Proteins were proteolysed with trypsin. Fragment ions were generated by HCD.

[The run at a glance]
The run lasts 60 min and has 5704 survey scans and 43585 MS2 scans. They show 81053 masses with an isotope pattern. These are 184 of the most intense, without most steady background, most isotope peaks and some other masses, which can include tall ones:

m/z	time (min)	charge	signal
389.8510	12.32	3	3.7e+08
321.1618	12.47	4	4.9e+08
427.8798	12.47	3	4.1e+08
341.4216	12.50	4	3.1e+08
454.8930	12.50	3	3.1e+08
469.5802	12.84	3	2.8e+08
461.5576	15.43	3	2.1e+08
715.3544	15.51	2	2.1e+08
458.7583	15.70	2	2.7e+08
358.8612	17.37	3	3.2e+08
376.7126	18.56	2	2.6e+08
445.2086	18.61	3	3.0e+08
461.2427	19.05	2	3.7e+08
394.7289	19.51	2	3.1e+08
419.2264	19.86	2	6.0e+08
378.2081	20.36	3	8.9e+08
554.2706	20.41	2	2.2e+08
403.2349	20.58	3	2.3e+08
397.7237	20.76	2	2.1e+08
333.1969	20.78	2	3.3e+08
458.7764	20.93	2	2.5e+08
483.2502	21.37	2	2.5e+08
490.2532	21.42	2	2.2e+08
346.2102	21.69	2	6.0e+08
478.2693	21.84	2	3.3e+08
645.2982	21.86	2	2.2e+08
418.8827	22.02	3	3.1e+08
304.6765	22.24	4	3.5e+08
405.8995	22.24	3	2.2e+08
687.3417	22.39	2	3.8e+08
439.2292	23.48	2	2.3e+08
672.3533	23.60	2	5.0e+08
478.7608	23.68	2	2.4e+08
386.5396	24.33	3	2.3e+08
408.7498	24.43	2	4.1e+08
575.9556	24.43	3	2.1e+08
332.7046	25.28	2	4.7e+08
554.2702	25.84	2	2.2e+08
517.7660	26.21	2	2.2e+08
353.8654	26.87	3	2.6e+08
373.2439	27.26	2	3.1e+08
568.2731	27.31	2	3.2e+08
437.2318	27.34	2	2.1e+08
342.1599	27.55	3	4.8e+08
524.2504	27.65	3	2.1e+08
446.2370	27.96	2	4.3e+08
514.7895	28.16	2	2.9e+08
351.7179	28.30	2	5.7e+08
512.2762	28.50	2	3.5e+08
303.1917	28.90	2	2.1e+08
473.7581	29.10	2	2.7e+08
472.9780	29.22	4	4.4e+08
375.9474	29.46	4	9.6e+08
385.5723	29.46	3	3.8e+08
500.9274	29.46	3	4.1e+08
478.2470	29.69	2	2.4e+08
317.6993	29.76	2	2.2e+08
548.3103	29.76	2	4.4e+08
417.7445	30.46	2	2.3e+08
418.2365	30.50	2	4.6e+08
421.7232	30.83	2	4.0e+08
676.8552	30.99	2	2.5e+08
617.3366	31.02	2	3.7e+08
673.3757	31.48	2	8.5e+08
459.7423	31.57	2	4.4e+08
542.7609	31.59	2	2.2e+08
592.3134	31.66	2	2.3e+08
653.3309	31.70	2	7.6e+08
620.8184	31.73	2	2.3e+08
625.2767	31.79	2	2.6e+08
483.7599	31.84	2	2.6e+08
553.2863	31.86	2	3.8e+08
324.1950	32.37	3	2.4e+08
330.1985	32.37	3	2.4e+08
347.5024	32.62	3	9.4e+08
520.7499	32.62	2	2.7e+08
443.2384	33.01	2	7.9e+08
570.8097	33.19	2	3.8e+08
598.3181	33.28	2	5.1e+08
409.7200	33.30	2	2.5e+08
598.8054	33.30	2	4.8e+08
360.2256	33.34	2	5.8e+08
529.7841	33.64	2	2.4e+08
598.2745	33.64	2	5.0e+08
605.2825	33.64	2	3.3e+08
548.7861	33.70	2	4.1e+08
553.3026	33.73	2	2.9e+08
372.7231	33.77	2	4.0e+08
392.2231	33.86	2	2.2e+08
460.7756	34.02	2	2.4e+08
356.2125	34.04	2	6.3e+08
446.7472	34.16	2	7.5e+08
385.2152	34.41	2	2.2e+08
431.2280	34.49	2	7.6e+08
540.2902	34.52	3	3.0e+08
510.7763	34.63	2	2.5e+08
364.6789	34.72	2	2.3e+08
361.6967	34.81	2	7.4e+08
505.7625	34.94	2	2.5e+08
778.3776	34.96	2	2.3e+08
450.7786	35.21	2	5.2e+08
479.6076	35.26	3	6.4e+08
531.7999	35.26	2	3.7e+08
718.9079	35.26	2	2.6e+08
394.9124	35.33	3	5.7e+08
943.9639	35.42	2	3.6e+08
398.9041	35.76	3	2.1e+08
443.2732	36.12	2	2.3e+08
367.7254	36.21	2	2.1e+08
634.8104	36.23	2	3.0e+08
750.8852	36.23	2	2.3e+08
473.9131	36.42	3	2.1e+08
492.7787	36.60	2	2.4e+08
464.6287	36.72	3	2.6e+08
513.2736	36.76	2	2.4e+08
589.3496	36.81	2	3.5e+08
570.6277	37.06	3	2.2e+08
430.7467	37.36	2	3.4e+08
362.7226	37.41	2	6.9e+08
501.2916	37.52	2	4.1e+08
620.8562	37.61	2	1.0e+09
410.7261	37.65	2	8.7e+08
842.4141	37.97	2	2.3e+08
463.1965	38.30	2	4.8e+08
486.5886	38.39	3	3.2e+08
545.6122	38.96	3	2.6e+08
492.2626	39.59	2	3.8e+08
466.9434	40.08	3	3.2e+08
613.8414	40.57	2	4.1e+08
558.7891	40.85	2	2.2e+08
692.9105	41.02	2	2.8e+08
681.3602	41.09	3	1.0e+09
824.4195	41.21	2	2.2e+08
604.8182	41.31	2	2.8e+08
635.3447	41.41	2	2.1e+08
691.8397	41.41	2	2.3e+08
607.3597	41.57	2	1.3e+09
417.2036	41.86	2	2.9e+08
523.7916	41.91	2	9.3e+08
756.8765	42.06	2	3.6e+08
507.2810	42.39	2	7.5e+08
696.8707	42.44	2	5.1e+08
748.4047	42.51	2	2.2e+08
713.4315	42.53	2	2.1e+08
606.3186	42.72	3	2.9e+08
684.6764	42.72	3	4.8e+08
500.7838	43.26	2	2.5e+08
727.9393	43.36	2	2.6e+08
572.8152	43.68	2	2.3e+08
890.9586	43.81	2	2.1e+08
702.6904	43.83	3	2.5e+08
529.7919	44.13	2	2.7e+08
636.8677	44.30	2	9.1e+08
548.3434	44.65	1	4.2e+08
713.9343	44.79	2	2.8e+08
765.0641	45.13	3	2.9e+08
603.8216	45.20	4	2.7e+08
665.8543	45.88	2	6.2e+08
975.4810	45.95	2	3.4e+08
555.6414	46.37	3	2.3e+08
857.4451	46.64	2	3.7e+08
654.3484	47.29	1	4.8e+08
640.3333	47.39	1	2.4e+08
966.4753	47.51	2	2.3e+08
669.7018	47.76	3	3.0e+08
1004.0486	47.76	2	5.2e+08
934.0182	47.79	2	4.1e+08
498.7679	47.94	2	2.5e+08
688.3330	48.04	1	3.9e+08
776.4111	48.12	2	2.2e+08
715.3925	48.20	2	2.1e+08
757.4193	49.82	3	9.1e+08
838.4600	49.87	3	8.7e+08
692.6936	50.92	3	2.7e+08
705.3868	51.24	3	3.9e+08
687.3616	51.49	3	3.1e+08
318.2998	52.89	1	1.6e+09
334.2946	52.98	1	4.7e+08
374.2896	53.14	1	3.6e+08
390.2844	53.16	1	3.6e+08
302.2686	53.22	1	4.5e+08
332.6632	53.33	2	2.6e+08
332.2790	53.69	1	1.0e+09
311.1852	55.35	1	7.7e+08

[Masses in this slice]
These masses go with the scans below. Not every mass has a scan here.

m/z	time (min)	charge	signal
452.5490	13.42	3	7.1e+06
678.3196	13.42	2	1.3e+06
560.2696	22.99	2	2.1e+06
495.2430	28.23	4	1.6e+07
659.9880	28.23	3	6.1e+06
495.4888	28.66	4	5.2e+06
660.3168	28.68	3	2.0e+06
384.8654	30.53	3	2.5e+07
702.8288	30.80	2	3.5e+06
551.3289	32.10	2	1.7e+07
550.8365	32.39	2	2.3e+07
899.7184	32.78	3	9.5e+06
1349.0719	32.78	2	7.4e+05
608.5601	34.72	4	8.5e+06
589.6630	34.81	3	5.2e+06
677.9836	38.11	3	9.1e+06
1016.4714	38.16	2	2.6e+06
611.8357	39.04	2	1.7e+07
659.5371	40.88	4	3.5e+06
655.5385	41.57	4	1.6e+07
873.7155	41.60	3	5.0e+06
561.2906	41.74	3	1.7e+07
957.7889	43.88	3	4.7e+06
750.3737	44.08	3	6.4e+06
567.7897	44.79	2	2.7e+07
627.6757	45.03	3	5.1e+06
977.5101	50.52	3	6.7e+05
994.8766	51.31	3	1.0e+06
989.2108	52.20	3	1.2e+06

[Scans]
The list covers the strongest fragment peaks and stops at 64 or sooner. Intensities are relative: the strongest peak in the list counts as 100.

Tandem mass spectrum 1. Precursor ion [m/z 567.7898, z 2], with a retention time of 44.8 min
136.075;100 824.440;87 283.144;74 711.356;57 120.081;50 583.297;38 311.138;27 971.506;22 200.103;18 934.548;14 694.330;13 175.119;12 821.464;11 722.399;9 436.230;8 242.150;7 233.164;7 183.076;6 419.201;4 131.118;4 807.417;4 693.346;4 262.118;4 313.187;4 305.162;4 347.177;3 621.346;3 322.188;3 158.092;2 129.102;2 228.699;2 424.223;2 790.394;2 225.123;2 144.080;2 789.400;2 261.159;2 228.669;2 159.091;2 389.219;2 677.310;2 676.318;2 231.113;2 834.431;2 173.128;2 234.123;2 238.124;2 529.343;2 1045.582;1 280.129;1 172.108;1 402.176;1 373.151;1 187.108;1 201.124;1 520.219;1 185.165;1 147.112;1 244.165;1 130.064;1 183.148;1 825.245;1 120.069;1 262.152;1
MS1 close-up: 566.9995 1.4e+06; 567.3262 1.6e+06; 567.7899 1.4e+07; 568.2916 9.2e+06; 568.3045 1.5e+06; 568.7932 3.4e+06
Peak identities: [(120.08, "F immonium"), (136.08, "Y immonium"), (158.09, "y1-17"), (175.12, "y1"), (233.16, "internal FL-28"), (234.12, "internal FN-28"), (242.15, "internal LQ"), (261.16, "internal FL"), (262.12, "internal FN"), (283.14, "a2"), (305.16, "y2-17"), (311.14, "b2"), (322.19, "y2"), (389.22, "internal FLQ"), (419.20, "y3-17"), (424.22, "b3"), (436.23, "y3"), (583.30, "y4"), (694.33, "y5-17"), (711.36, "y5"), (807.42, "y6-17"), (824.44, "y6"), (971.51, "y7")]
Peptide candidates: {"YFLQFNFR": 0.99}

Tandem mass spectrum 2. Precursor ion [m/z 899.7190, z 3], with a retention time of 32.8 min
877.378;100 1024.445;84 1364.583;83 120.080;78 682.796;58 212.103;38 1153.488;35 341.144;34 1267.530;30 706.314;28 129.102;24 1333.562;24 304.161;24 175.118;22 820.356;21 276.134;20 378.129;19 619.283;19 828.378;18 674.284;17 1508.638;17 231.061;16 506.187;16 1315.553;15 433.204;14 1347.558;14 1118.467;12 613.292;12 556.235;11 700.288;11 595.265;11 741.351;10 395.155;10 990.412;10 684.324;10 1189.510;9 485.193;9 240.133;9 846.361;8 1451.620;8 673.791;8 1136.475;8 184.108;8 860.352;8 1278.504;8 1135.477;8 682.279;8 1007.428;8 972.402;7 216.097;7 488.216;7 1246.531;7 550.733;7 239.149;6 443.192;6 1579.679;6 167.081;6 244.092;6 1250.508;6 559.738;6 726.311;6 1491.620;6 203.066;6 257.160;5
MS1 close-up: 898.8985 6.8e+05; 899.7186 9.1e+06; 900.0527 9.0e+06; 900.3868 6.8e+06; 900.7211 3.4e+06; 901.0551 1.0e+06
Peak identities: [(120.08, "F immonium"), (175.12, "y1"), (184.11, "internal PN-28"), (203.07, "a2"), (212.10, "internal PN"), (216.10, "internal SQ"), (231.06, "b2"), (244.09, "internal NE"), (257.16, "internal QK"), (276.13, "internal FQ"), (304.16, "y2"), (341.14, "internal PNE"), (378.13, "b3"), (433.20, "y3"), (443.19, "b8-18^2"), (488.22, "internal PNEF"), (506.19, "b4"), (550.73, "b10-18^2"), (556.24, "internal PDGSQA"), (559.74, "b10^2"), (619.28, "y4"), (673.79, "y11-18^2"), (674.28, "y11-17^2"), (682.80, "y11^2"), (706.31, "y5"), (726.31, "y12^2"), (820.36, "y6"), (846.36, "b7"), (860.35, "y7-17"), (877.38, "y7"), (972.40, "b9-18"), (990.41, "b9"), (1007.43, "y8-17"), (1024.45, "y8"), (1118.47, "b10"), (1135.48, "y9-18"), (1136.48, "y9-18 isotope"), (1153.49, "y9"), (1189.51, "b11"), (1246.53, "b12"), (1250.51, "y10-17"), (1267.53, "y10"), (1315.55, "b13-18"), (1333.56, "b13"), (1347.56, "y11-17"), (1364.58, "y11"), (1451.62, "y12"), (1491.62, "y13-17"), (1508.64, "y13"), (1579.68, "y14")]
Peptide candidates: {"DDFQKPDGSQAGSPNEFGNSWEER": 0.99}

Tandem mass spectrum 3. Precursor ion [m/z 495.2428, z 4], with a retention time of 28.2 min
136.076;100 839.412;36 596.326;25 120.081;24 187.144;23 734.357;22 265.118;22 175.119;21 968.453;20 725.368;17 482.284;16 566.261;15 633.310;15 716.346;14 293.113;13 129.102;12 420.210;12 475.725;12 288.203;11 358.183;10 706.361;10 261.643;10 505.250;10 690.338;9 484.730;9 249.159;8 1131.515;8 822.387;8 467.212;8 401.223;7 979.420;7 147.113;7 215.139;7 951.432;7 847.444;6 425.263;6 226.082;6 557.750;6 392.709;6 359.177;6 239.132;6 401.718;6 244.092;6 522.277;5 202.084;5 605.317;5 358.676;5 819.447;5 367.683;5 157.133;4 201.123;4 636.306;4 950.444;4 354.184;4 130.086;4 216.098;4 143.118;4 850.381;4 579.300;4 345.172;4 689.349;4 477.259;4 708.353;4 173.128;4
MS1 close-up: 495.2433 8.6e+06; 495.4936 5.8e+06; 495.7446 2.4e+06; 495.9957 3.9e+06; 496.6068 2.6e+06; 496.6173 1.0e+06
Peak identities: [(120.08, "F immonium"), (136.08, "Y immonium"), (175.12, "y1"), (187.14, "internal TL-28"), (202.08, "b2"), (215.14, "internal TL"), (216.10, "internal EN-28"), (226.08, "internal EN-18"), (244.09, "internal EN"), (265.12, "internal YE-28"), (288.20, "y2"), (293.11, "internal YE"), (354.18, "y6-18^2"), (358.18, "b3"), (358.68, "b6-18^2"), (367.68, "b6^2"), (420.21, "y7^2"), (425.26, "y3"), (475.73, "y8-18^2"), (477.26, "a4"), (482.28, "y4"), (484.73, "y8^2"), (505.25, "b4"), (557.75, "y9-17^2"), (566.26, "y9^2"), (579.30, "y5-17"), (596.33, "y5"), (605.32, "a5"), (633.31, "b5"), (706.36, "a6"), (716.35, "b6-18"), (725.37, "y6"), (734.36, "b6"), (819.45, "a7"), (822.39, "y7-17"), (839.41, "y7"), (847.44, "b7"), (950.44, "y8-18"), (951.43, "y8-17"), (968.45, "y8"), (1131.52, "y9")]
Peptide candidates: {"SNRFQTLYENENGHIR": 0.99}

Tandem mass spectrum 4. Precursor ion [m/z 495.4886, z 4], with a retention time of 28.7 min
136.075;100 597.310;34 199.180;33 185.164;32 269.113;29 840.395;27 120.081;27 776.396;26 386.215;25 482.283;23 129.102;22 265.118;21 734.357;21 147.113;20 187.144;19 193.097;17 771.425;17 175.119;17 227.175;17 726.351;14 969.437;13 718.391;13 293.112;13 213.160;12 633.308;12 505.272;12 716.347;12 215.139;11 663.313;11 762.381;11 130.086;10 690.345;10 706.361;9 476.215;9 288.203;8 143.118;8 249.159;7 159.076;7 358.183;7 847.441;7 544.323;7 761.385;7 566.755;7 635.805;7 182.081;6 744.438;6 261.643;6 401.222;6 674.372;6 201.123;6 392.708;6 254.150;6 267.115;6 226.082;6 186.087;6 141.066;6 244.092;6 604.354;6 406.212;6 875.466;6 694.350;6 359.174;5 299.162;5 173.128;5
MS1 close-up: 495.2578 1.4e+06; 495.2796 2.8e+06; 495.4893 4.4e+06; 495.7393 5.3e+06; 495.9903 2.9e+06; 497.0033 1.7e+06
Compared with scan 3, this peptide measures about 0.98 Da heavier. The peaks in common include that scan's b3, b5, b6, b7, y1, y2 and y4. Moved by the same mass, divided by the ion's charge: scan 3's y5 to 597.31, y6 to 726.35, y7 to 840.40, y8 to 969.44, y9^2 to 566.76.
Peak identities: [(120.08, "F immonium"), (136.08, "Y immonium"), (175.12, "y1"), (288.20, "y2"), (299.16, "y5^2"), (358.18, "b3"), (476.22, "y8-18^2"), (482.28, "y4"), (566.76, "y9^2"), (597.31, "y5"), (633.31, "b5"), (706.36, "a6"), (716.35, "b6-18"), (726.35, "y6"), (734.36, "b6"), (840.40, "y7"), (847.44, "b7"), (969.44, "y8")]
Peptide candidates: {"SNRFQTLYENEN(deam)GHIR": 0.99}

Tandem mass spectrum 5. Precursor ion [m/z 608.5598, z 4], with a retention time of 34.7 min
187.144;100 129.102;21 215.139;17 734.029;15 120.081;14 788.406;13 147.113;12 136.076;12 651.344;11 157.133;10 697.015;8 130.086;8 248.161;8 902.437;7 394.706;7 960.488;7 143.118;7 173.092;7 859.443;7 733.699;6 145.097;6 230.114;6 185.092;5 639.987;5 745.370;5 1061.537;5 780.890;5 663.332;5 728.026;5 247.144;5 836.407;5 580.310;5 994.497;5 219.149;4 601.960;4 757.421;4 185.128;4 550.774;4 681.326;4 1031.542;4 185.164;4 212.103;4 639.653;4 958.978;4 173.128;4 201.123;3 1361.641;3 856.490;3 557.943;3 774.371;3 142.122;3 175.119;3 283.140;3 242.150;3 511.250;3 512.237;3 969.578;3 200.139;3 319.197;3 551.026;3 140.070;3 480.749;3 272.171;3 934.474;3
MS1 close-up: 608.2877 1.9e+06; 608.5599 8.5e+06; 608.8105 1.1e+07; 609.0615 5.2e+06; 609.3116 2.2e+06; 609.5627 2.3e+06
Peak identities: [(120.08, "F immonium"), (129.10, "y1-18"), (130.09, "y1-17"), (145.10, "internal TA-28"), (147.11, "y1"), (157.13, "internal AL-28"), (173.09, "internal TA"), (185.13, "internal AL"), (187.14, "a2"), (200.14, "internal AK"), (212.10, "internal QT-18"), (215.14, "b2"), (230.11, "internal QT"), (242.15, "internal LQ"), (248.16, "y2"), (319.20, "y3"), (394.71, "y7^2"), (480.75, "y9^2"), (580.31, "y5"), (601.96, "y17^3"), (639.65, "y18^3"), (639.99, "y18^3 isotope"), (651.34, "y6"), (663.33, "y19^3"), (681.33, "y13^2"), (697.02, "y20^3"), (745.37, "y14^2"), (780.89, "y15^2"), (788.41, "y7"), (836.41, "y16-17^2"), (859.44, "y8"), (902.44, "y17^2"), (958.98, "y18^2"), (960.49, "y9"), (994.50, "y19^2"), (1061.54, "y10"), (1361.64, "y13")]
Peptide candidates: {"TLQTALDQAKNDATTAHANFATK": 0.99}

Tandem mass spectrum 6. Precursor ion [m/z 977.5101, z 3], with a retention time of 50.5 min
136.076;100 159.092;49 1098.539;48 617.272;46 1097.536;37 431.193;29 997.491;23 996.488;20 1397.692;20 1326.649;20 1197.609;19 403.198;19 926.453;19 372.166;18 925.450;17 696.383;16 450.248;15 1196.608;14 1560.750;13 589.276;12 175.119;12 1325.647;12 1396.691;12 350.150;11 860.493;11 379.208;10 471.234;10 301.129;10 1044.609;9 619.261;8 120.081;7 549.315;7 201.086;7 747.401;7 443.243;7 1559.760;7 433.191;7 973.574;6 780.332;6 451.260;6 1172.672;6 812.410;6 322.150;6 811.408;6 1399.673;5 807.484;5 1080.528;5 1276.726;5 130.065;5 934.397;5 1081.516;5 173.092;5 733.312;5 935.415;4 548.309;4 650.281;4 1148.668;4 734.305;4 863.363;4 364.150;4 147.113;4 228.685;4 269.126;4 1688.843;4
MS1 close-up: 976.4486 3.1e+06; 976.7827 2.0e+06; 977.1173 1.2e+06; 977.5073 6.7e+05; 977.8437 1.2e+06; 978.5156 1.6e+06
Peak identities: [(120.08, "F immonium"), (147.11, "y1"), (159.09, "W immonium"), (301.13, "b3"), (372.17, "b4"), (443.24, "a5"), (471.23, "b5"), (548.31, "y5"), (747.40, "y7"), (860.49, "y8"), (973.57, "y9"), (1044.61, "y10"), (1172.67, "y11")]
Peptide candidates: {"GGWAVPAFNFNNLEQLQAIIQASSNLK": 0.90}

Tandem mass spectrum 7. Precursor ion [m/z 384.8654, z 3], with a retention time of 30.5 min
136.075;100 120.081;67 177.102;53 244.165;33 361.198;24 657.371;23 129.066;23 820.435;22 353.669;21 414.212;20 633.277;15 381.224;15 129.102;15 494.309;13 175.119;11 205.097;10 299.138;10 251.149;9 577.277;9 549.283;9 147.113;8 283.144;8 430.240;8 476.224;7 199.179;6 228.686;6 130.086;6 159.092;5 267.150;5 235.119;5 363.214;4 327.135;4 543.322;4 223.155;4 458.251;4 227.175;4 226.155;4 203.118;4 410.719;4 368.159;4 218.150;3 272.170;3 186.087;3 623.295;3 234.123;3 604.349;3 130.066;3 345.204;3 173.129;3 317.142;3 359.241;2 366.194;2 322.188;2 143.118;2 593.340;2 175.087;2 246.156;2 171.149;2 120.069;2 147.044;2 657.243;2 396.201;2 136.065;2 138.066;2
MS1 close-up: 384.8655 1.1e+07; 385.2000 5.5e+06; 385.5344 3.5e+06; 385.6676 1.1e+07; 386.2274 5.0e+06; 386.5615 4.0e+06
Peak identities: [(120.08, "F immonium"), (129.07, "b2"), (129.10, "y1-18"), (130.09, "y1-17"), (136.08, "Y immonium"), (147.11, "y1"), (177.10, "internal GF-28"), (186.09, "b3"), (205.10, "internal GF"), (223.16, "internal LH-28"), (226.16, "y2-18"), (235.12, "internal HP"), (244.17, "y2"), (251.15, "internal LH"), (299.14, "internal YY-28"), (327.14, "internal YY"), (363.21, "y3-18"), (368.16, "internal GFY"), (381.22, "y3"), (410.72, "y6^2"), (414.21, "internal YLH"), (494.31, "y4"), (577.28, "internal YYLH"), (657.37, "y5"), (820.44, "y6")]
Peptide candidates: {"GAGFYYLHPK": 0.99}

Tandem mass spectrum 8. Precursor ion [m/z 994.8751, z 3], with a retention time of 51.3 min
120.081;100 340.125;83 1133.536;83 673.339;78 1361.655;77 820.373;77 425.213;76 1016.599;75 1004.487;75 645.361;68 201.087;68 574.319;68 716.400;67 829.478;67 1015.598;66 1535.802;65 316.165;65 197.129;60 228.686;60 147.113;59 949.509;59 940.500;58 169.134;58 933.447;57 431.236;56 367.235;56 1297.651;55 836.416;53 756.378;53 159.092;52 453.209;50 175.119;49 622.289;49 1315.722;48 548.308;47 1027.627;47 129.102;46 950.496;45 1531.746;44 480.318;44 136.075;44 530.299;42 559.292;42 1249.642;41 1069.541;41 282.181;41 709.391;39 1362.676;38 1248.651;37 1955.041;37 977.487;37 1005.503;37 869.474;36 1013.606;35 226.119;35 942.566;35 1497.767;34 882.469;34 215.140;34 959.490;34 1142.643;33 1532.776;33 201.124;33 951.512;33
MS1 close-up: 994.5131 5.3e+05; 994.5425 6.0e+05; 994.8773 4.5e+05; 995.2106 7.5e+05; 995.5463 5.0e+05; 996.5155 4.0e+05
Peak identities: [(120.08, "F immonium"), (175.12, "y1"), (282.18, "internal PIA"), (316.17, "b3-18"), (367.24, "internal PVGL"), (431.24, "y4"), (480.32, "internal PVGLL"), (530.30, "b5-18"), (548.31, "b5"), (559.29, "y6"), (645.36, "b6"), (673.34, "y7"), (756.38, "y8-64"), (820.37, "y8"), (933.45, "y9"), (940.50, "y10-64"), (1004.49, "y10"), (1027.63, "b10"), (1069.54, "y11-64"), (1133.54, "y11"), (1297.65, "y13-64"), (1315.72, "y27-18^2"), (1361.66, "y13"), (1531.75, "y15")]
Peptide candidates: {"FSVLTPVGLLPIAAAGIDIEALM(ox)NGANAAR isolated at M+1": 0.90}

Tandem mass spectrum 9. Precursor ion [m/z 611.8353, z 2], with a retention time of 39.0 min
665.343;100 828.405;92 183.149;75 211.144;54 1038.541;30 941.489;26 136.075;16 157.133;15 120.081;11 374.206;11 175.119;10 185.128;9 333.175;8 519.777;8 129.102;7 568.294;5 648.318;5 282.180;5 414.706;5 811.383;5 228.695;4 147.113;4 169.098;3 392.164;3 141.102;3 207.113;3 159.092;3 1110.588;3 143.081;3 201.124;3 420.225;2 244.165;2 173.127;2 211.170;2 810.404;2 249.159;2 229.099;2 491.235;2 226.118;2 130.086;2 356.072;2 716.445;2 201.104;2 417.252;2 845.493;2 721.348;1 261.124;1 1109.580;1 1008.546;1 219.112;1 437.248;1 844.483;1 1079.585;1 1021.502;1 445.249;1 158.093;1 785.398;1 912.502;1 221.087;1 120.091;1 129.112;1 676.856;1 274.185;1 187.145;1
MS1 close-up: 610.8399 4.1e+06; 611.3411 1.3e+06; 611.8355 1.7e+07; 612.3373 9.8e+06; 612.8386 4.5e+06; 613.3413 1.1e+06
Peak identities: [(129.11, "R immonium"), (136.08, "Y immonium"), (141.10, "internal AP-28"), (157.13, "a2"), (158.09, "y1-17"), (169.10, "internal AP"), (175.12, "y1"), (183.15, "internal PI-28"), (185.13, "b2"), (201.10, "internal PM-28"), (211.14, "internal PI"), (229.10, "internal PM"), (261.12, "internal YP"), (274.19, "y2"), (282.18, "b3"), (333.18, "y5^2"), (374.21, "internal PIY"), (392.16, "internal YPM"), (414.71, "y6^2"), (420.23, "y3-17"), (437.25, "y3"), (491.24, "internal PMYV"), (519.78, "y8^2"), (568.29, "y4"), (648.32, "y5-17"), (665.34, "y5"), (811.38, "y6-17"), (828.41, "y6"), (941.49, "y7"), (1038.54, "y8"), (1109.58, "y9")]
Peptide candidates: {"IAPIYPMYVR": 0.99}

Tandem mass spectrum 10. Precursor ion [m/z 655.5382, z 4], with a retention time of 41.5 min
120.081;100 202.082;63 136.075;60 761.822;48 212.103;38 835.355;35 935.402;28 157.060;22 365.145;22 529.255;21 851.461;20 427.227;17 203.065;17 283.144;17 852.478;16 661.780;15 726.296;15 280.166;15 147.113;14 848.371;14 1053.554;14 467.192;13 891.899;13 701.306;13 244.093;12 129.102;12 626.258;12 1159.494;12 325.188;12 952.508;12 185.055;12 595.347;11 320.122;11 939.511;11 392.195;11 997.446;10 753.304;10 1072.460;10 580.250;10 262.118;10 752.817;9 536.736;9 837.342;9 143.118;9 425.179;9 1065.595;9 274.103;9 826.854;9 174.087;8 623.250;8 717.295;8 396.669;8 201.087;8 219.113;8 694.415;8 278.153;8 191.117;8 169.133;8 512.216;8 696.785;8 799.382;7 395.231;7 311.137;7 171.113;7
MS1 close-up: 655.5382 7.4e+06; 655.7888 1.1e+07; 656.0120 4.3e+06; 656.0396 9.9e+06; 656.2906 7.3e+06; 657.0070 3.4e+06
Peak identities: [(120.08, "F immonium"), (129.10, "y1-18"), (136.08, "Y immonium"), (147.11, "y1"), (174.09, "a2"), (185.06, "b2-17"), (191.12, "internal FA-28"), (201.09, "internal AE"), (202.08, "b2"), (212.10, "internal NP"), (219.11, "internal FA"), (262.12, "internal FN"), (278.15, "y2"), (283.14, "internal YF-28"), (311.14, "internal YF"), (320.12, "internal FGD"), (325.19, "internal PNL"), (365.15, "b3"), (392.20, "y3"), (425.18, "internal NYF"), (512.22, "b4"), (529.26, "y4"), (536.74, "y9^2"), (580.25, "y10^2"), (626.26, "b5"), (661.78, "y11^2"), (701.31, "y6"), (717.30, "y12-18^2"), (752.82, "y13-18^2"), (753.30, "y13-17^2"), (761.82, "y13^2"), (835.36, "y14^2"), (848.37, "y7"), (891.90, "y15^2"), (935.40, "y8"), (997.45, "y17^2"), (1072.46, "y9"), (1159.49, "y10")]
Peptide candidates: {"SNYFNPNLFAEYSHSFGDHNMK": 0.99}

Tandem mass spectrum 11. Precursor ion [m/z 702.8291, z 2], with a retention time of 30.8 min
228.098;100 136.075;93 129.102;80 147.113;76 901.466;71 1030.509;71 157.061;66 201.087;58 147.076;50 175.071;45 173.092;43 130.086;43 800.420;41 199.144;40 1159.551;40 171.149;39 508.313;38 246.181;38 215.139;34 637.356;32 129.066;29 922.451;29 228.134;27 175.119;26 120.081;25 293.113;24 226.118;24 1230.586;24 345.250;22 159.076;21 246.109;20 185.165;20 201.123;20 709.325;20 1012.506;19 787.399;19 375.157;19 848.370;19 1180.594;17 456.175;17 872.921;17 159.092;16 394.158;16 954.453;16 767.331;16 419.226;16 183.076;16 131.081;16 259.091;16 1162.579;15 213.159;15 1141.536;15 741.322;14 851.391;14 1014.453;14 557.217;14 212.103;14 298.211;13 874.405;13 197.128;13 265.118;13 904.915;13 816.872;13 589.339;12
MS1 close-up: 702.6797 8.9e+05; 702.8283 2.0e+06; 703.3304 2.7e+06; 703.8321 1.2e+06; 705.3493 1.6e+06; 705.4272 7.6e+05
Peak identities: [(129.10, "y1-18"), (130.09, "y1-17"), (131.08, "internal SA-28"), (136.08, "Y immonium"), (147.08, "a2"), (147.11, "y1"), (157.06, "b2-18"), (159.08, "internal SA"), (171.15, "internal VV-28"), (173.09, "internal AE-28"), (175.07, "b2"), (183.08, "internal AE-18"), (199.14, "internal VV"), (201.09, "internal AE"), (228.10, "b3-18"), (246.11, "b3"), (246.18, "y2"), (259.09, "internal EE"), (265.12, "internal TY"), (293.11, "internal YE"), (345.25, "y3"), (394.16, "internal ETY"), (456.18, "internal YEY"), (508.31, "y4"), (637.36, "y5"), (800.42, "y6"), (901.47, "y7"), (1012.51, "y8-18"), (1030.51, "y8"), (1141.54, "y9-18"), (1159.55, "y9"), (1230.59, "y10")]
Peptide candidates: {"SSAEETYEYVVK": 0.99}

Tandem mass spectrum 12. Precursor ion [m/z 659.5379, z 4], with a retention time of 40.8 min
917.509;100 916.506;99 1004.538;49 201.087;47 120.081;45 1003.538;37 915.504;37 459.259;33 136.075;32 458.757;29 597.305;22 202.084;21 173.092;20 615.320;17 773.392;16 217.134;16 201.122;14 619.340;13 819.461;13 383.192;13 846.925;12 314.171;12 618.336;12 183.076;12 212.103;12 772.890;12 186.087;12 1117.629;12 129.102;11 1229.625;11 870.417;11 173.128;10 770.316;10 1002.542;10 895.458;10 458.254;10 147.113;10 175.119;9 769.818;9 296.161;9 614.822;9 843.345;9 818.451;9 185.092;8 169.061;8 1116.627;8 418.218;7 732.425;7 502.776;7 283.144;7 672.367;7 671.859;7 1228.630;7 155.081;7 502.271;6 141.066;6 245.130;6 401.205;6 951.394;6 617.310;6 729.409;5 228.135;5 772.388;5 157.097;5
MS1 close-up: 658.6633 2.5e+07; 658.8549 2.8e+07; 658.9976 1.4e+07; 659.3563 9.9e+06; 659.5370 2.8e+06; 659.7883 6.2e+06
Against scan 10, the neutral mass is about 16.00 Da heavier. Recurring here: scan 10's b2 and y1. Moved by the same mass, divided by the ion's charge: scan 10's y8 to 951.39, y13^2 to 769.82, y14^2 to 843.35.
Peak identities: [(120.08, "F immonium"), (129.10, "y1-18"), (136.08, "Y immonium"), (147.11, "y1"), (202.08, "b2"), (769.82, "y13^2"), (770.32, "y13^2 isotope"), (843.35, "y14^2"), (951.39, "y8")]
Peptide candidates: {"SNYFNPNLFAEYSHSFGDHNM(ox)K": 0.60}

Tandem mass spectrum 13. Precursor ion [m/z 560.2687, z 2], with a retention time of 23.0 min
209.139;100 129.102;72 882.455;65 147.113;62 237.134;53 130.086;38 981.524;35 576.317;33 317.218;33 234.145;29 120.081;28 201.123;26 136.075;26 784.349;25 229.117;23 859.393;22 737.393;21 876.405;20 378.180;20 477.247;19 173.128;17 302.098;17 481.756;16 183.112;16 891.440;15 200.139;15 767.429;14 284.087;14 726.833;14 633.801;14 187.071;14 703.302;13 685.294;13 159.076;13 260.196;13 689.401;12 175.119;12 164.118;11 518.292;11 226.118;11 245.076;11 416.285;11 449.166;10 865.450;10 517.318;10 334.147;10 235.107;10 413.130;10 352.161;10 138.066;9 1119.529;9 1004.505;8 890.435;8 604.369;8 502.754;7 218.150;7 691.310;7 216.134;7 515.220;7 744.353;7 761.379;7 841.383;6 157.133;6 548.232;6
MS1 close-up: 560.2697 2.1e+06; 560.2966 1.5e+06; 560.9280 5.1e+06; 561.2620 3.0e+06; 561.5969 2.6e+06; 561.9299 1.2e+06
Peak identities: [(129.10, "y1-18"), (130.09, "y1-17"), (147.11, "y1"), (159.08, "a2"), (187.07, "b2"), (200.14, "y2-18"), (201.12, "y2-17"), (218.15, "y2"), (284.09, "b3-18"), (302.10, "b3"), (378.18, "y3"), (413.13, "b4-18"), (477.25, "y4"), (576.32, "y5"), (689.40, "y6"), (1119.53, "p")]
Peptide candidates: {"EGDEIVVC(cam)AK": 0.99}
Probably mixed in: HVDYSTVGLK, charge 2, m/z 559.80; its peaks: b2 237.13, y2 260.20, y3 317.22, b3 352.16, y4 416.29, b4 515.22, y6 604.37, b6 703.30, y7 767.43, b8 859.39, y8 882.46, y9 981.52

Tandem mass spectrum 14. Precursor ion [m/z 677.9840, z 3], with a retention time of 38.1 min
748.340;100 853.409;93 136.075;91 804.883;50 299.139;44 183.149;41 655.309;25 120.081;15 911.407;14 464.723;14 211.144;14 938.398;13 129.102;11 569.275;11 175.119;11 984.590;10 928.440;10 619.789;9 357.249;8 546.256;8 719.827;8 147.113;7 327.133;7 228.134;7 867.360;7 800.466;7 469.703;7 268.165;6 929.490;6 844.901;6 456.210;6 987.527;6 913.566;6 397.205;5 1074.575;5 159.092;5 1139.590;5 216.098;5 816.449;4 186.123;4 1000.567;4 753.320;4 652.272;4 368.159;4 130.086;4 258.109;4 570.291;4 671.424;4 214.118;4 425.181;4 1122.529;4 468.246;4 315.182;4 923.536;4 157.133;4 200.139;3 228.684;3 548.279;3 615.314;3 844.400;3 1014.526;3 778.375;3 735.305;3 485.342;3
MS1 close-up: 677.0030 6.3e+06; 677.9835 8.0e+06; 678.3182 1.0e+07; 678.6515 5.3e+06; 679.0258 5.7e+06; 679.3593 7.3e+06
Peak identities: [(120.08, "F immonium"), (136.08, "Y immonium"), (175.12, "y1"), (183.15, "internal PL-28"), (211.14, "internal PL"), (258.11, "internal GEA"), (268.17, "internal PLG"), (299.14, "a2"), (327.13, "b2"), (397.21, "internal PLGE"), (456.21, "y8-17^2"), (464.72, "y8^2"), (468.25, "internal PLGEA"), (546.26, "y9^2"), (569.28, "y15^3"), (615.31, "internal PLGEAF"), (619.79, "y10^2"), (655.31, "y11^2"), (719.83, "y12^2"), (748.34, "y13^2"), (804.88, "y14^2"), (844.40, "y15-18^2"), (844.90, "y15-17^2"), (853.41, "y15^2"), (911.41, "y8-17"), (928.44, "y8")]
Peptide candidates: {"YYPLGEAFYPGPEC(cam)GRR": 0.99}

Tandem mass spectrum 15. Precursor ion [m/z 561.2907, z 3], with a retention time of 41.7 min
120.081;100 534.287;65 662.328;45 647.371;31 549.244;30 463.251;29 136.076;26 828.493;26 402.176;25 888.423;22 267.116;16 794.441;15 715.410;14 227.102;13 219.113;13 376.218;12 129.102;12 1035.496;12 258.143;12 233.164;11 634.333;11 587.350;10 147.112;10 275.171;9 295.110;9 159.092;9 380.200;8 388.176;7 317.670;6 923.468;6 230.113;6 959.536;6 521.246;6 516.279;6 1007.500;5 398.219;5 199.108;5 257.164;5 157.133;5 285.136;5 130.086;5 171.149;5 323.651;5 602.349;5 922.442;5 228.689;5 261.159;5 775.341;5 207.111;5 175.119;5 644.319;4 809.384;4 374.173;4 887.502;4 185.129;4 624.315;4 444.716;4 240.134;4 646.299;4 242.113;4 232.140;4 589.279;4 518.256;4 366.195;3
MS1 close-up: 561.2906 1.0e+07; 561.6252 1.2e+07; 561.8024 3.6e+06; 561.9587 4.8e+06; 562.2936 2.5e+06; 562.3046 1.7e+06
Peak identities: [(120.08, "F immonium"), (129.10, "y1-18"), (130.09, "y1-17"), (136.08, "Y immonium"), (147.11, "y1"), (157.13, "internal LA-28"), (185.13, "internal LA"), (199.11, "internal PE-28"), (227.10, "internal PE"), (230.11, "internal TQ"), (233.16, "internal FL-28"), (258.14, "y2-17"), (261.16, "internal FL"), (275.17, "y2"), (285.14, "internal HF"), (374.17, "internal PEF"), (376.22, "y3"), (398.22, "internal HFL"), (402.18, "b3"), (444.72, "b7^2"), (463.25, "y4"), (516.28, "y5-18"), (534.29, "y5"), (549.24, "b4"), (634.33, "a5"), (644.32, "b5-18"), (647.37, "y6"), (662.33, "b5"), (794.44, "y7"), (888.42, "b7"), (1007.50, "a8"), (1035.50, "b8")]
Peptide candidates: {"TYHFLPEFLASTQK": 0.99}

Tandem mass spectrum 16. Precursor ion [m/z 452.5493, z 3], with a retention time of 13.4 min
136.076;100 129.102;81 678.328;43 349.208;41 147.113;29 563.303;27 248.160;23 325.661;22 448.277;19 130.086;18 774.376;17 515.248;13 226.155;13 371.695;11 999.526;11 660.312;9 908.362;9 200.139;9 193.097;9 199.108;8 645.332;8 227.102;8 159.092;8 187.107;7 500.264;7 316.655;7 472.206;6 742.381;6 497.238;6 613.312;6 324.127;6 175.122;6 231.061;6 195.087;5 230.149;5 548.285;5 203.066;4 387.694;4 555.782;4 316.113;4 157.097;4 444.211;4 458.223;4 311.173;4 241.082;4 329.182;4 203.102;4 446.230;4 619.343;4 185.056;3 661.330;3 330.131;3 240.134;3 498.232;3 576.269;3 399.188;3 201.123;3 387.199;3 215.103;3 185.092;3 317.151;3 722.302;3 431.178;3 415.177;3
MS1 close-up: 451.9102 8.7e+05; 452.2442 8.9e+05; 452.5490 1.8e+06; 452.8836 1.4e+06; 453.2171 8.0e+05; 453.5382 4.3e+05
Peak identities: [(129.10, "y1-18"), (130.09, "y1-17"), (136.08, "Y immonium"), (147.11, "y1"), (185.09, "internal TT-18"), (187.11, "internal DV-28"), (200.14, "b2"), (201.12, "internal VT"), (203.07, "internal DD-28"), (203.10, "internal TT"), (215.10, "internal DV"), (230.15, "y2-18"), (231.06, "internal DD"), (248.16, "y2"), (311.17, "b3-18"), (316.11, "internal EEG"), (329.18, "b3"), (330.13, "internal DDV"), (349.21, "y3"), (431.18, "internal DDVT"), (444.21, "internal KEEG"), (448.28, "y4"), (458.22, "b4"), (497.24, "b5-18"), (515.25, "b5"), (563.30, "y5"), (678.33, "y6"), (908.36, "b8")]
Peptide candidates: {"AKEEGYDDVTTK": 0.99}

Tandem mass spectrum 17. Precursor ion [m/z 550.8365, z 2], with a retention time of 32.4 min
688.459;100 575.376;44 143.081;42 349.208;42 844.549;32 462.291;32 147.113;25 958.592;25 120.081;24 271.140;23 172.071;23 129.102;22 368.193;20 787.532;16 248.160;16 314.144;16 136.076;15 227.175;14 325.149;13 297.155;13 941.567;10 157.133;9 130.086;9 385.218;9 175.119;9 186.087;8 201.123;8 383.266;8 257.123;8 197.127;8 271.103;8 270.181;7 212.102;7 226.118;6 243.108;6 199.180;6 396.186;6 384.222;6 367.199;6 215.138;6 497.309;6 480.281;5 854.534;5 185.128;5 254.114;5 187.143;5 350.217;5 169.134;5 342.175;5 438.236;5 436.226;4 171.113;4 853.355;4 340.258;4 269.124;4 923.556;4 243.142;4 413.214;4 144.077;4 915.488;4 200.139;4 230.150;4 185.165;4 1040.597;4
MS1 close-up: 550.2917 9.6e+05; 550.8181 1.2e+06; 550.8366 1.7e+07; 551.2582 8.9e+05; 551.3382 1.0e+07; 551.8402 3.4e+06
Peak identities: [(129.10, "y1-18"), (130.09, "y1-17"), (143.08, "b2"), (144.08, "internal NG-28"), (147.11, "y1"), (172.07, "internal NG"), (186.09, "internal AN"), (187.14, "internal IT-28"), (197.13, "internal IT-18"), (199.18, "internal II-28"), (215.14, "internal IT"), (227.18, "internal II"), (230.15, "y2-18"), (243.11, "internal ANG"), (248.16, "y2"), (257.12, "b3"), (270.18, "internal GVI"), (271.14, "internal NGV"), (314.14, "b4"), (340.26, "internal III"), (342.18, "internal ANGV"), (349.21, "y3"), (383.27, "internal GVII"), (384.22, "internal NGVI"), (385.22, "a5"), (396.19, "b5-17"), (413.21, "b5"), (462.29, "y4"), (575.38, "y5"), (688.46, "y6"), (787.53, "y7"), (844.55, "y8"), (941.57, "y9-17"), (958.59, "y9")]
Peptide candidates: {"AANGVIIITTK": 0.50, "AANGVILITTK": 0.50}

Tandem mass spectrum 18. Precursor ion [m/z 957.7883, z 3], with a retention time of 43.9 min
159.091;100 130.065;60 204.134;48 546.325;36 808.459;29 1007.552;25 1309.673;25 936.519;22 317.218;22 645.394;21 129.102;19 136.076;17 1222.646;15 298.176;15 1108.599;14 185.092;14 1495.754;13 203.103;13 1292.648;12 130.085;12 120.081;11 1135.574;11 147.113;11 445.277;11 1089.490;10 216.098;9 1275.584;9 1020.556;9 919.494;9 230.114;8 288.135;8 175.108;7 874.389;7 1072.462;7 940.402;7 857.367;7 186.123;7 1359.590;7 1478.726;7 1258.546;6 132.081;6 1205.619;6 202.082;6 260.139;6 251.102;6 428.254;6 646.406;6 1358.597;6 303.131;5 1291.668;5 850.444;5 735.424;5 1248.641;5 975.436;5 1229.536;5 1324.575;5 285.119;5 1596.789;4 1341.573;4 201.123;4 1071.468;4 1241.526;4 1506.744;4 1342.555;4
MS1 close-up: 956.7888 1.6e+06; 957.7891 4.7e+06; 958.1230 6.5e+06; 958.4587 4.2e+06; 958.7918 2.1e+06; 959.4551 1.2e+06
Peak identities: [(129.10, "y1-18"), (130.09, "y1-17"), (136.08, "Y immonium"), (147.11, "y1"), (159.09, "W immonium"), (175.11, "a2"), (185.09, "b2-18"), (186.12, "y2-18"), (201.12, "internal LS"), (202.08, "internal SN"), (203.10, "b2"), (204.13, "y2"), (216.10, "internal TN"), (230.11, "internal TQ"), (260.14, "internal WT-28"), (285.12, "internal SNT-18"), (288.14, "internal WT"), (298.18, "b3-18"), (303.13, "internal SNT"), (317.22, "y3"), (428.25, "y4-17"), (445.28, "y4"), (546.33, "y5"), (645.39, "y6"), (808.46, "y7"), (857.37, "b8-17"), (874.39, "b8"), (919.49, "y8-17"), (936.52, "y8"), (975.44, "b9"), (1007.55, "y9"), (1071.47, "b10-18"), (1072.46, "b10-17"), (1089.49, "b10"), (1108.60, "y10"), (1205.62, "y11-17"), (1222.65, "y11"), (1291.67, "y12-18"), (1292.65, "y12-17"), (1309.67, "y12"), (1358.60, "b12-18"), (1359.59, "b12-17"), (1478.73, "y13-17"), (1495.75, "y13"), (1596.79, "y14")]
Peptide candidates: {"TTLSNNNETNWTWSNTAQYVTQIGK": 0.99}

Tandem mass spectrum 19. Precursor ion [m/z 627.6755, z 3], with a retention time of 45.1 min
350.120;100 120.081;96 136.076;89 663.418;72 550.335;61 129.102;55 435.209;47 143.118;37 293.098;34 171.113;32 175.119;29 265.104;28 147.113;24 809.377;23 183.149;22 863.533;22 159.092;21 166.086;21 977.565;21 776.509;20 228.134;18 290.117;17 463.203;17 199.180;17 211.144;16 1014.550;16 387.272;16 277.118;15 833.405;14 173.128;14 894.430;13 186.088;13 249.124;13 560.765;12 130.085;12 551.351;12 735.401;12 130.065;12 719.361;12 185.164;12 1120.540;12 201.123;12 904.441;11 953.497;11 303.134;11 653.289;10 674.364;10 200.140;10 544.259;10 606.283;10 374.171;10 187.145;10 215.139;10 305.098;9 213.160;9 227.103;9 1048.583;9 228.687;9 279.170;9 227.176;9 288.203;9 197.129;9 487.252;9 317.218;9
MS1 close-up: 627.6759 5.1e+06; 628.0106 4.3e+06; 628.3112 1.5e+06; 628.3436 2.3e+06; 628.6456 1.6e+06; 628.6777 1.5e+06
Peak identities: [(136.08, "Y immonium"), (159.09, "W immonium"), (175.12, "y1"), (288.20, "y2"), (387.27, "y3"), (544.26, "b10-18^2"), (550.34, "y4"), (606.28, "b5"), (663.42, "y5"), (719.36, "b6"), (776.51, "y6"), (833.41, "b7"), (863.53, "y7"), (904.44, "b8")]
Peptide candidates: {"APHWNINANSLLYVIR": 0.99}

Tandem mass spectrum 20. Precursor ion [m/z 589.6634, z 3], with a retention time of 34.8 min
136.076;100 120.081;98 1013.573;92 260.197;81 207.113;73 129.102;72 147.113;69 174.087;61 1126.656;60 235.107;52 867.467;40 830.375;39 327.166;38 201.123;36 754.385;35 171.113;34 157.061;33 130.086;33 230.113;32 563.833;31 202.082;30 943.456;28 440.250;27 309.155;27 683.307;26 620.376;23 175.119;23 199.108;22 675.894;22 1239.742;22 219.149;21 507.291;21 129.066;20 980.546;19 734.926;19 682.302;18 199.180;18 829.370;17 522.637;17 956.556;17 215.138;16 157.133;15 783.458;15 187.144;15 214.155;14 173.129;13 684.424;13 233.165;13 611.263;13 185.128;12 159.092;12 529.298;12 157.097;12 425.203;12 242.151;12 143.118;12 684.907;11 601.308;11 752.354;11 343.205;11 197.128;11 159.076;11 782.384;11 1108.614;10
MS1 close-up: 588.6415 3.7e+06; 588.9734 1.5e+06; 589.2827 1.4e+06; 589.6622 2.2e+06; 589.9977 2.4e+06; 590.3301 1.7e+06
Peak identities: [(129.10, "y1-18"), (130.09, "y1-17"), (147.11, "y1"), (174.09, "a2"), (202.08, "b2"), (260.20, "y2"), (309.16, "internal PTQ-18"), (327.17, "internal PTQ"), (343.21, "y6^2"), (440.25, "internal PTQI"), (507.29, "y10^2"), (522.64, "y15^3"), (529.30, "y5"), (563.83, "y11^2"), (620.38, "y12^2"), (675.89, "y13-17^2"), (734.93, "y14^2"), (783.46, "y15^2"), (956.56, "y9"), (1013.57, "y10"), (1126.66, "y11"), (1239.74, "y12")]
Peptide candidates: {"NSPTQIIGGTIRPGDLK": 0.99}

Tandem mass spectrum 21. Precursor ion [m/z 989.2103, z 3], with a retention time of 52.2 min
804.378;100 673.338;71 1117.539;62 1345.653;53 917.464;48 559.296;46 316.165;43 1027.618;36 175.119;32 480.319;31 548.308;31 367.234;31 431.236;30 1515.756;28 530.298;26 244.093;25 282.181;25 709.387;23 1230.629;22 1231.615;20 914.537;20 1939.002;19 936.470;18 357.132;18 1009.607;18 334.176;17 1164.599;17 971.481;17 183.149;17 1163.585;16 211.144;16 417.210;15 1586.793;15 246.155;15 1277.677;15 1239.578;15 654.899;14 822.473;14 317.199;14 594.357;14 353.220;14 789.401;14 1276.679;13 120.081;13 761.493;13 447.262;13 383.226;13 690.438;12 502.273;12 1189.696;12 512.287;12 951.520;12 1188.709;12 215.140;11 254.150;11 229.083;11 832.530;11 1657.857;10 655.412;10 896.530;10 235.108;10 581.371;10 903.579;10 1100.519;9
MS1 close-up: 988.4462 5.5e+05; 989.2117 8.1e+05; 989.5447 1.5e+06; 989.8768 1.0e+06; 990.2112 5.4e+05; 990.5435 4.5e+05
Peak identities: [(120.08, "F immonium"), (175.12, "y1"), (183.15, "internal LP-28"), (211.14, "internal LP"), (215.14, "internal LT"), (235.11, "b2"), (246.16, "y2"), (254.15, "internal PVG"), (282.18, "internal PIA"), (316.17, "b3-18"), (334.18, "b3"), (353.22, "internal PIAA"), (367.23, "internal PVGL"), (431.24, "y4"), (447.26, "b4"), (480.32, "internal PVGLL"), (502.27, "y5"), (530.30, "b5-18"), (548.31, "b5"), (559.30, "y6"), (673.34, "y7"), (804.38, "y8"), (896.53, "b9-18"), (914.54, "b9"), (917.46, "y9"), (971.48, "y10-17"), (1009.61, "b10-18"), (1027.62, "b10"), (1100.52, "y11-17"), (1117.54, "y11"), (1230.63, "y12"), (1345.65, "y13"), (1515.76, "y15"), (1586.79, "y16"), (1939.00, "y20")]
Peptide candidates: {"FSVLTPVGLLPIAAAGIDIEALMNGANAAR": 0.99}

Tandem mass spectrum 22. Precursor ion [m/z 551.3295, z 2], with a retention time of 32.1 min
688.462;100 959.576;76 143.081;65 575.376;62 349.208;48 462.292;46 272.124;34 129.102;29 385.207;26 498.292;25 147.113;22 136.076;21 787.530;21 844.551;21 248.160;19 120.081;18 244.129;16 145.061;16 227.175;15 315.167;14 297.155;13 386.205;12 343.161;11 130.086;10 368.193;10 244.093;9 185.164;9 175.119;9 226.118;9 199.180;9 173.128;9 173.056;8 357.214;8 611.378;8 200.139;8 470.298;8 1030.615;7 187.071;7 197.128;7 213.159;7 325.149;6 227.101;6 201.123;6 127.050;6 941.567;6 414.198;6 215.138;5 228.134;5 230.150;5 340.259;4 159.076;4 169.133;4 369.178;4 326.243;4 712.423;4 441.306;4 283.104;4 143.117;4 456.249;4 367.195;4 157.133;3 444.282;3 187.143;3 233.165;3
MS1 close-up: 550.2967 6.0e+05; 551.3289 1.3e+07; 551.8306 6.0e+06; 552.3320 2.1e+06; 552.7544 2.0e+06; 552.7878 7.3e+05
Peak identities: [(129.10, "y1-18"), (130.09, "y1-17"), (143.08, "b2"), (145.06, "internal N(deam)G-28"), (147.11, "y1"), (159.08, "internal AN(deam)-28"), (173.06, "internal N(deam)G"), (185.16, "internal VI-28"), (187.07, "internal AN(deam)"), (187.14, "internal IT-28"), (197.13, "internal IT-18"), (199.18, "internal IL-28"), (213.16, "internal VI"), (215.14, "internal IT"), (227.18, "internal IL"), (230.15, "y2-18"), (244.09, "internal AN(deam)G"), (248.16, "y2"), (272.12, "internal N(deam)GV"), (326.24, "internal VIL"), (340.26, "internal ILI"), (343.16, "internal AN(deam)GV"), (349.21, "y3"), (385.21, "internal N(deam)GVI"), (386.21, "a5"), (414.20, "b5"), (441.31, "internal ILIT"), (444.28, "y4-18"), (462.29, "y4"), (575.38, "y5"), (688.46, "y6"), (787.53, "y7"), (844.55, "y8"), (941.57, "y9-18"), (959.58, "y9"), (1030.62, "y10")]
Peptide candidates: {"AAN(deam)GVILITTK": 0.75, "AAN(deam)GVIIITTK": 0.20}

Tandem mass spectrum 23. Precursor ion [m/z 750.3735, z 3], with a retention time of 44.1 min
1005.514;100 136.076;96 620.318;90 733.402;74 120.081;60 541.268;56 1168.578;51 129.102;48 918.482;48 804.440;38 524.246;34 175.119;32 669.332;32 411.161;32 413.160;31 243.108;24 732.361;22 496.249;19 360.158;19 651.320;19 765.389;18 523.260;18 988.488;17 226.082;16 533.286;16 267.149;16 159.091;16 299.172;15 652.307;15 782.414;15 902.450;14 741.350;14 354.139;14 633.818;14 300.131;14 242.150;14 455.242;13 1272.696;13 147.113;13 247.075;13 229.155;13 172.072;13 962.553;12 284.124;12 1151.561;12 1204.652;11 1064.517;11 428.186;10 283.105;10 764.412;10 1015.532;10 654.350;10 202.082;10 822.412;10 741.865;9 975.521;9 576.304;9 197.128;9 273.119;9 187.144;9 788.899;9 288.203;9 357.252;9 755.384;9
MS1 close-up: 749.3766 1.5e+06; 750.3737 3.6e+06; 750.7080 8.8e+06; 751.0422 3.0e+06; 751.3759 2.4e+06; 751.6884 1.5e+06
Peak identities: [(136.08, "Y immonium"), (172.07, "internal GN"), (175.12, "y1"), (202.08, "internal SN"), (226.08, "b2-17"), (242.15, "internal IQ"), (243.11, "b2"), (267.15, "y4^2"), (273.12, "internal SNA"), (288.20, "y2"), (299.17, "internal QGI"), (300.13, "internal NQG"), (354.14, "b3-17"), (411.16, "b4-17"), (428.19, "b4"), (523.26, "b5-18"), (524.25, "b5-17"), (533.29, "y4"), (541.27, "b5"), (620.32, "y5"), (651.32, "b6-18"), (652.31, "b6-17"), (669.33, "b6"), (733.40, "y6"), (764.41, "b7-18"), (765.39, "b7-17"), (782.41, "b7"), (804.44, "y7"), (822.41, "b8-17"), (918.48, "y8"), (988.49, "y9-17"), (1005.51, "y9"), (1064.52, "b10-17"), (1151.56, "y10-17"), (1168.58, "y10")]
Peptide candidates: {"QNQGIQIGNQYSNALSNMLR": 0.75}

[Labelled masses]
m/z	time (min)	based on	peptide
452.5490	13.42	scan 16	AKEEGYDDVTTK
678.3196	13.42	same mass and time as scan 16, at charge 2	AKEEGYDDVTTK
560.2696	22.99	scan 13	EGDEIVVC(cam)AK
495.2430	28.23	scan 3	SNRFQTLYENENGHIR
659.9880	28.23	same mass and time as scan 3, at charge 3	SNRFQTLYENENGHIR
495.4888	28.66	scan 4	SNRFQTLYENEN(deam)GHIR
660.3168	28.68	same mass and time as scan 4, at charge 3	SNRFQTLYENEN(deam)GHIR
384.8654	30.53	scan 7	GAGFYYLHPK
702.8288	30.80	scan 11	SSAEETYEYVVK
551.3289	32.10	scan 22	AAN(deam)GVILITTK (I or L uncertain)
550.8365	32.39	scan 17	AANGVIIITTK (I or L uncertain)
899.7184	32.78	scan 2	DDFQKPDGSQAGSPNEFGNSWEER
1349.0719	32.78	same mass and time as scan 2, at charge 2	DDFQKPDGSQAGSPNEFGNSWEER
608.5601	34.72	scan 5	TLQTALDQAKNDATTAHANFATK
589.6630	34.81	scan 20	NSPTQIIGGTIRPGDLK
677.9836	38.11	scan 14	YYPLGEAFYPGPEC(cam)GRR
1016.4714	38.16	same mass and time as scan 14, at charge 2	YYPLGEAFYPGPEC(cam)GRR
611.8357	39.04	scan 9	IAPIYPMYVR
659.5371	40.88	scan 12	SNYFNPNLFAEYSHSFGDHNM(ox)K (uncertain)
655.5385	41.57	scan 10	SNYFNPNLFAEYSHSFGDHNMK
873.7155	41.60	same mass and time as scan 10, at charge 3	SNYFNPNLFAEYSHSFGDHNMK
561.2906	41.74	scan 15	TYHFLPEFLASTQK
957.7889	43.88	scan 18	TTLSNNNETNWTWSNTAQYVTQIGK
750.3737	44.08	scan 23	QNQGIQIGNQYSNALSNMLR (uncertain)
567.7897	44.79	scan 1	YFLQFNFR
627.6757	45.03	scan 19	APHWNINANSLLYVIR
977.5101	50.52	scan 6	GGWAVPAFNFNNLEQLQAIIQASSNLK
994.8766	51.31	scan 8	FSVLTPVGLLPIAAAGIDIEALM(ox)NGANAAR isolated at M+1
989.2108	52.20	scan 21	FSVLTPVGLLPIAAAGIDIEALMNGANAAR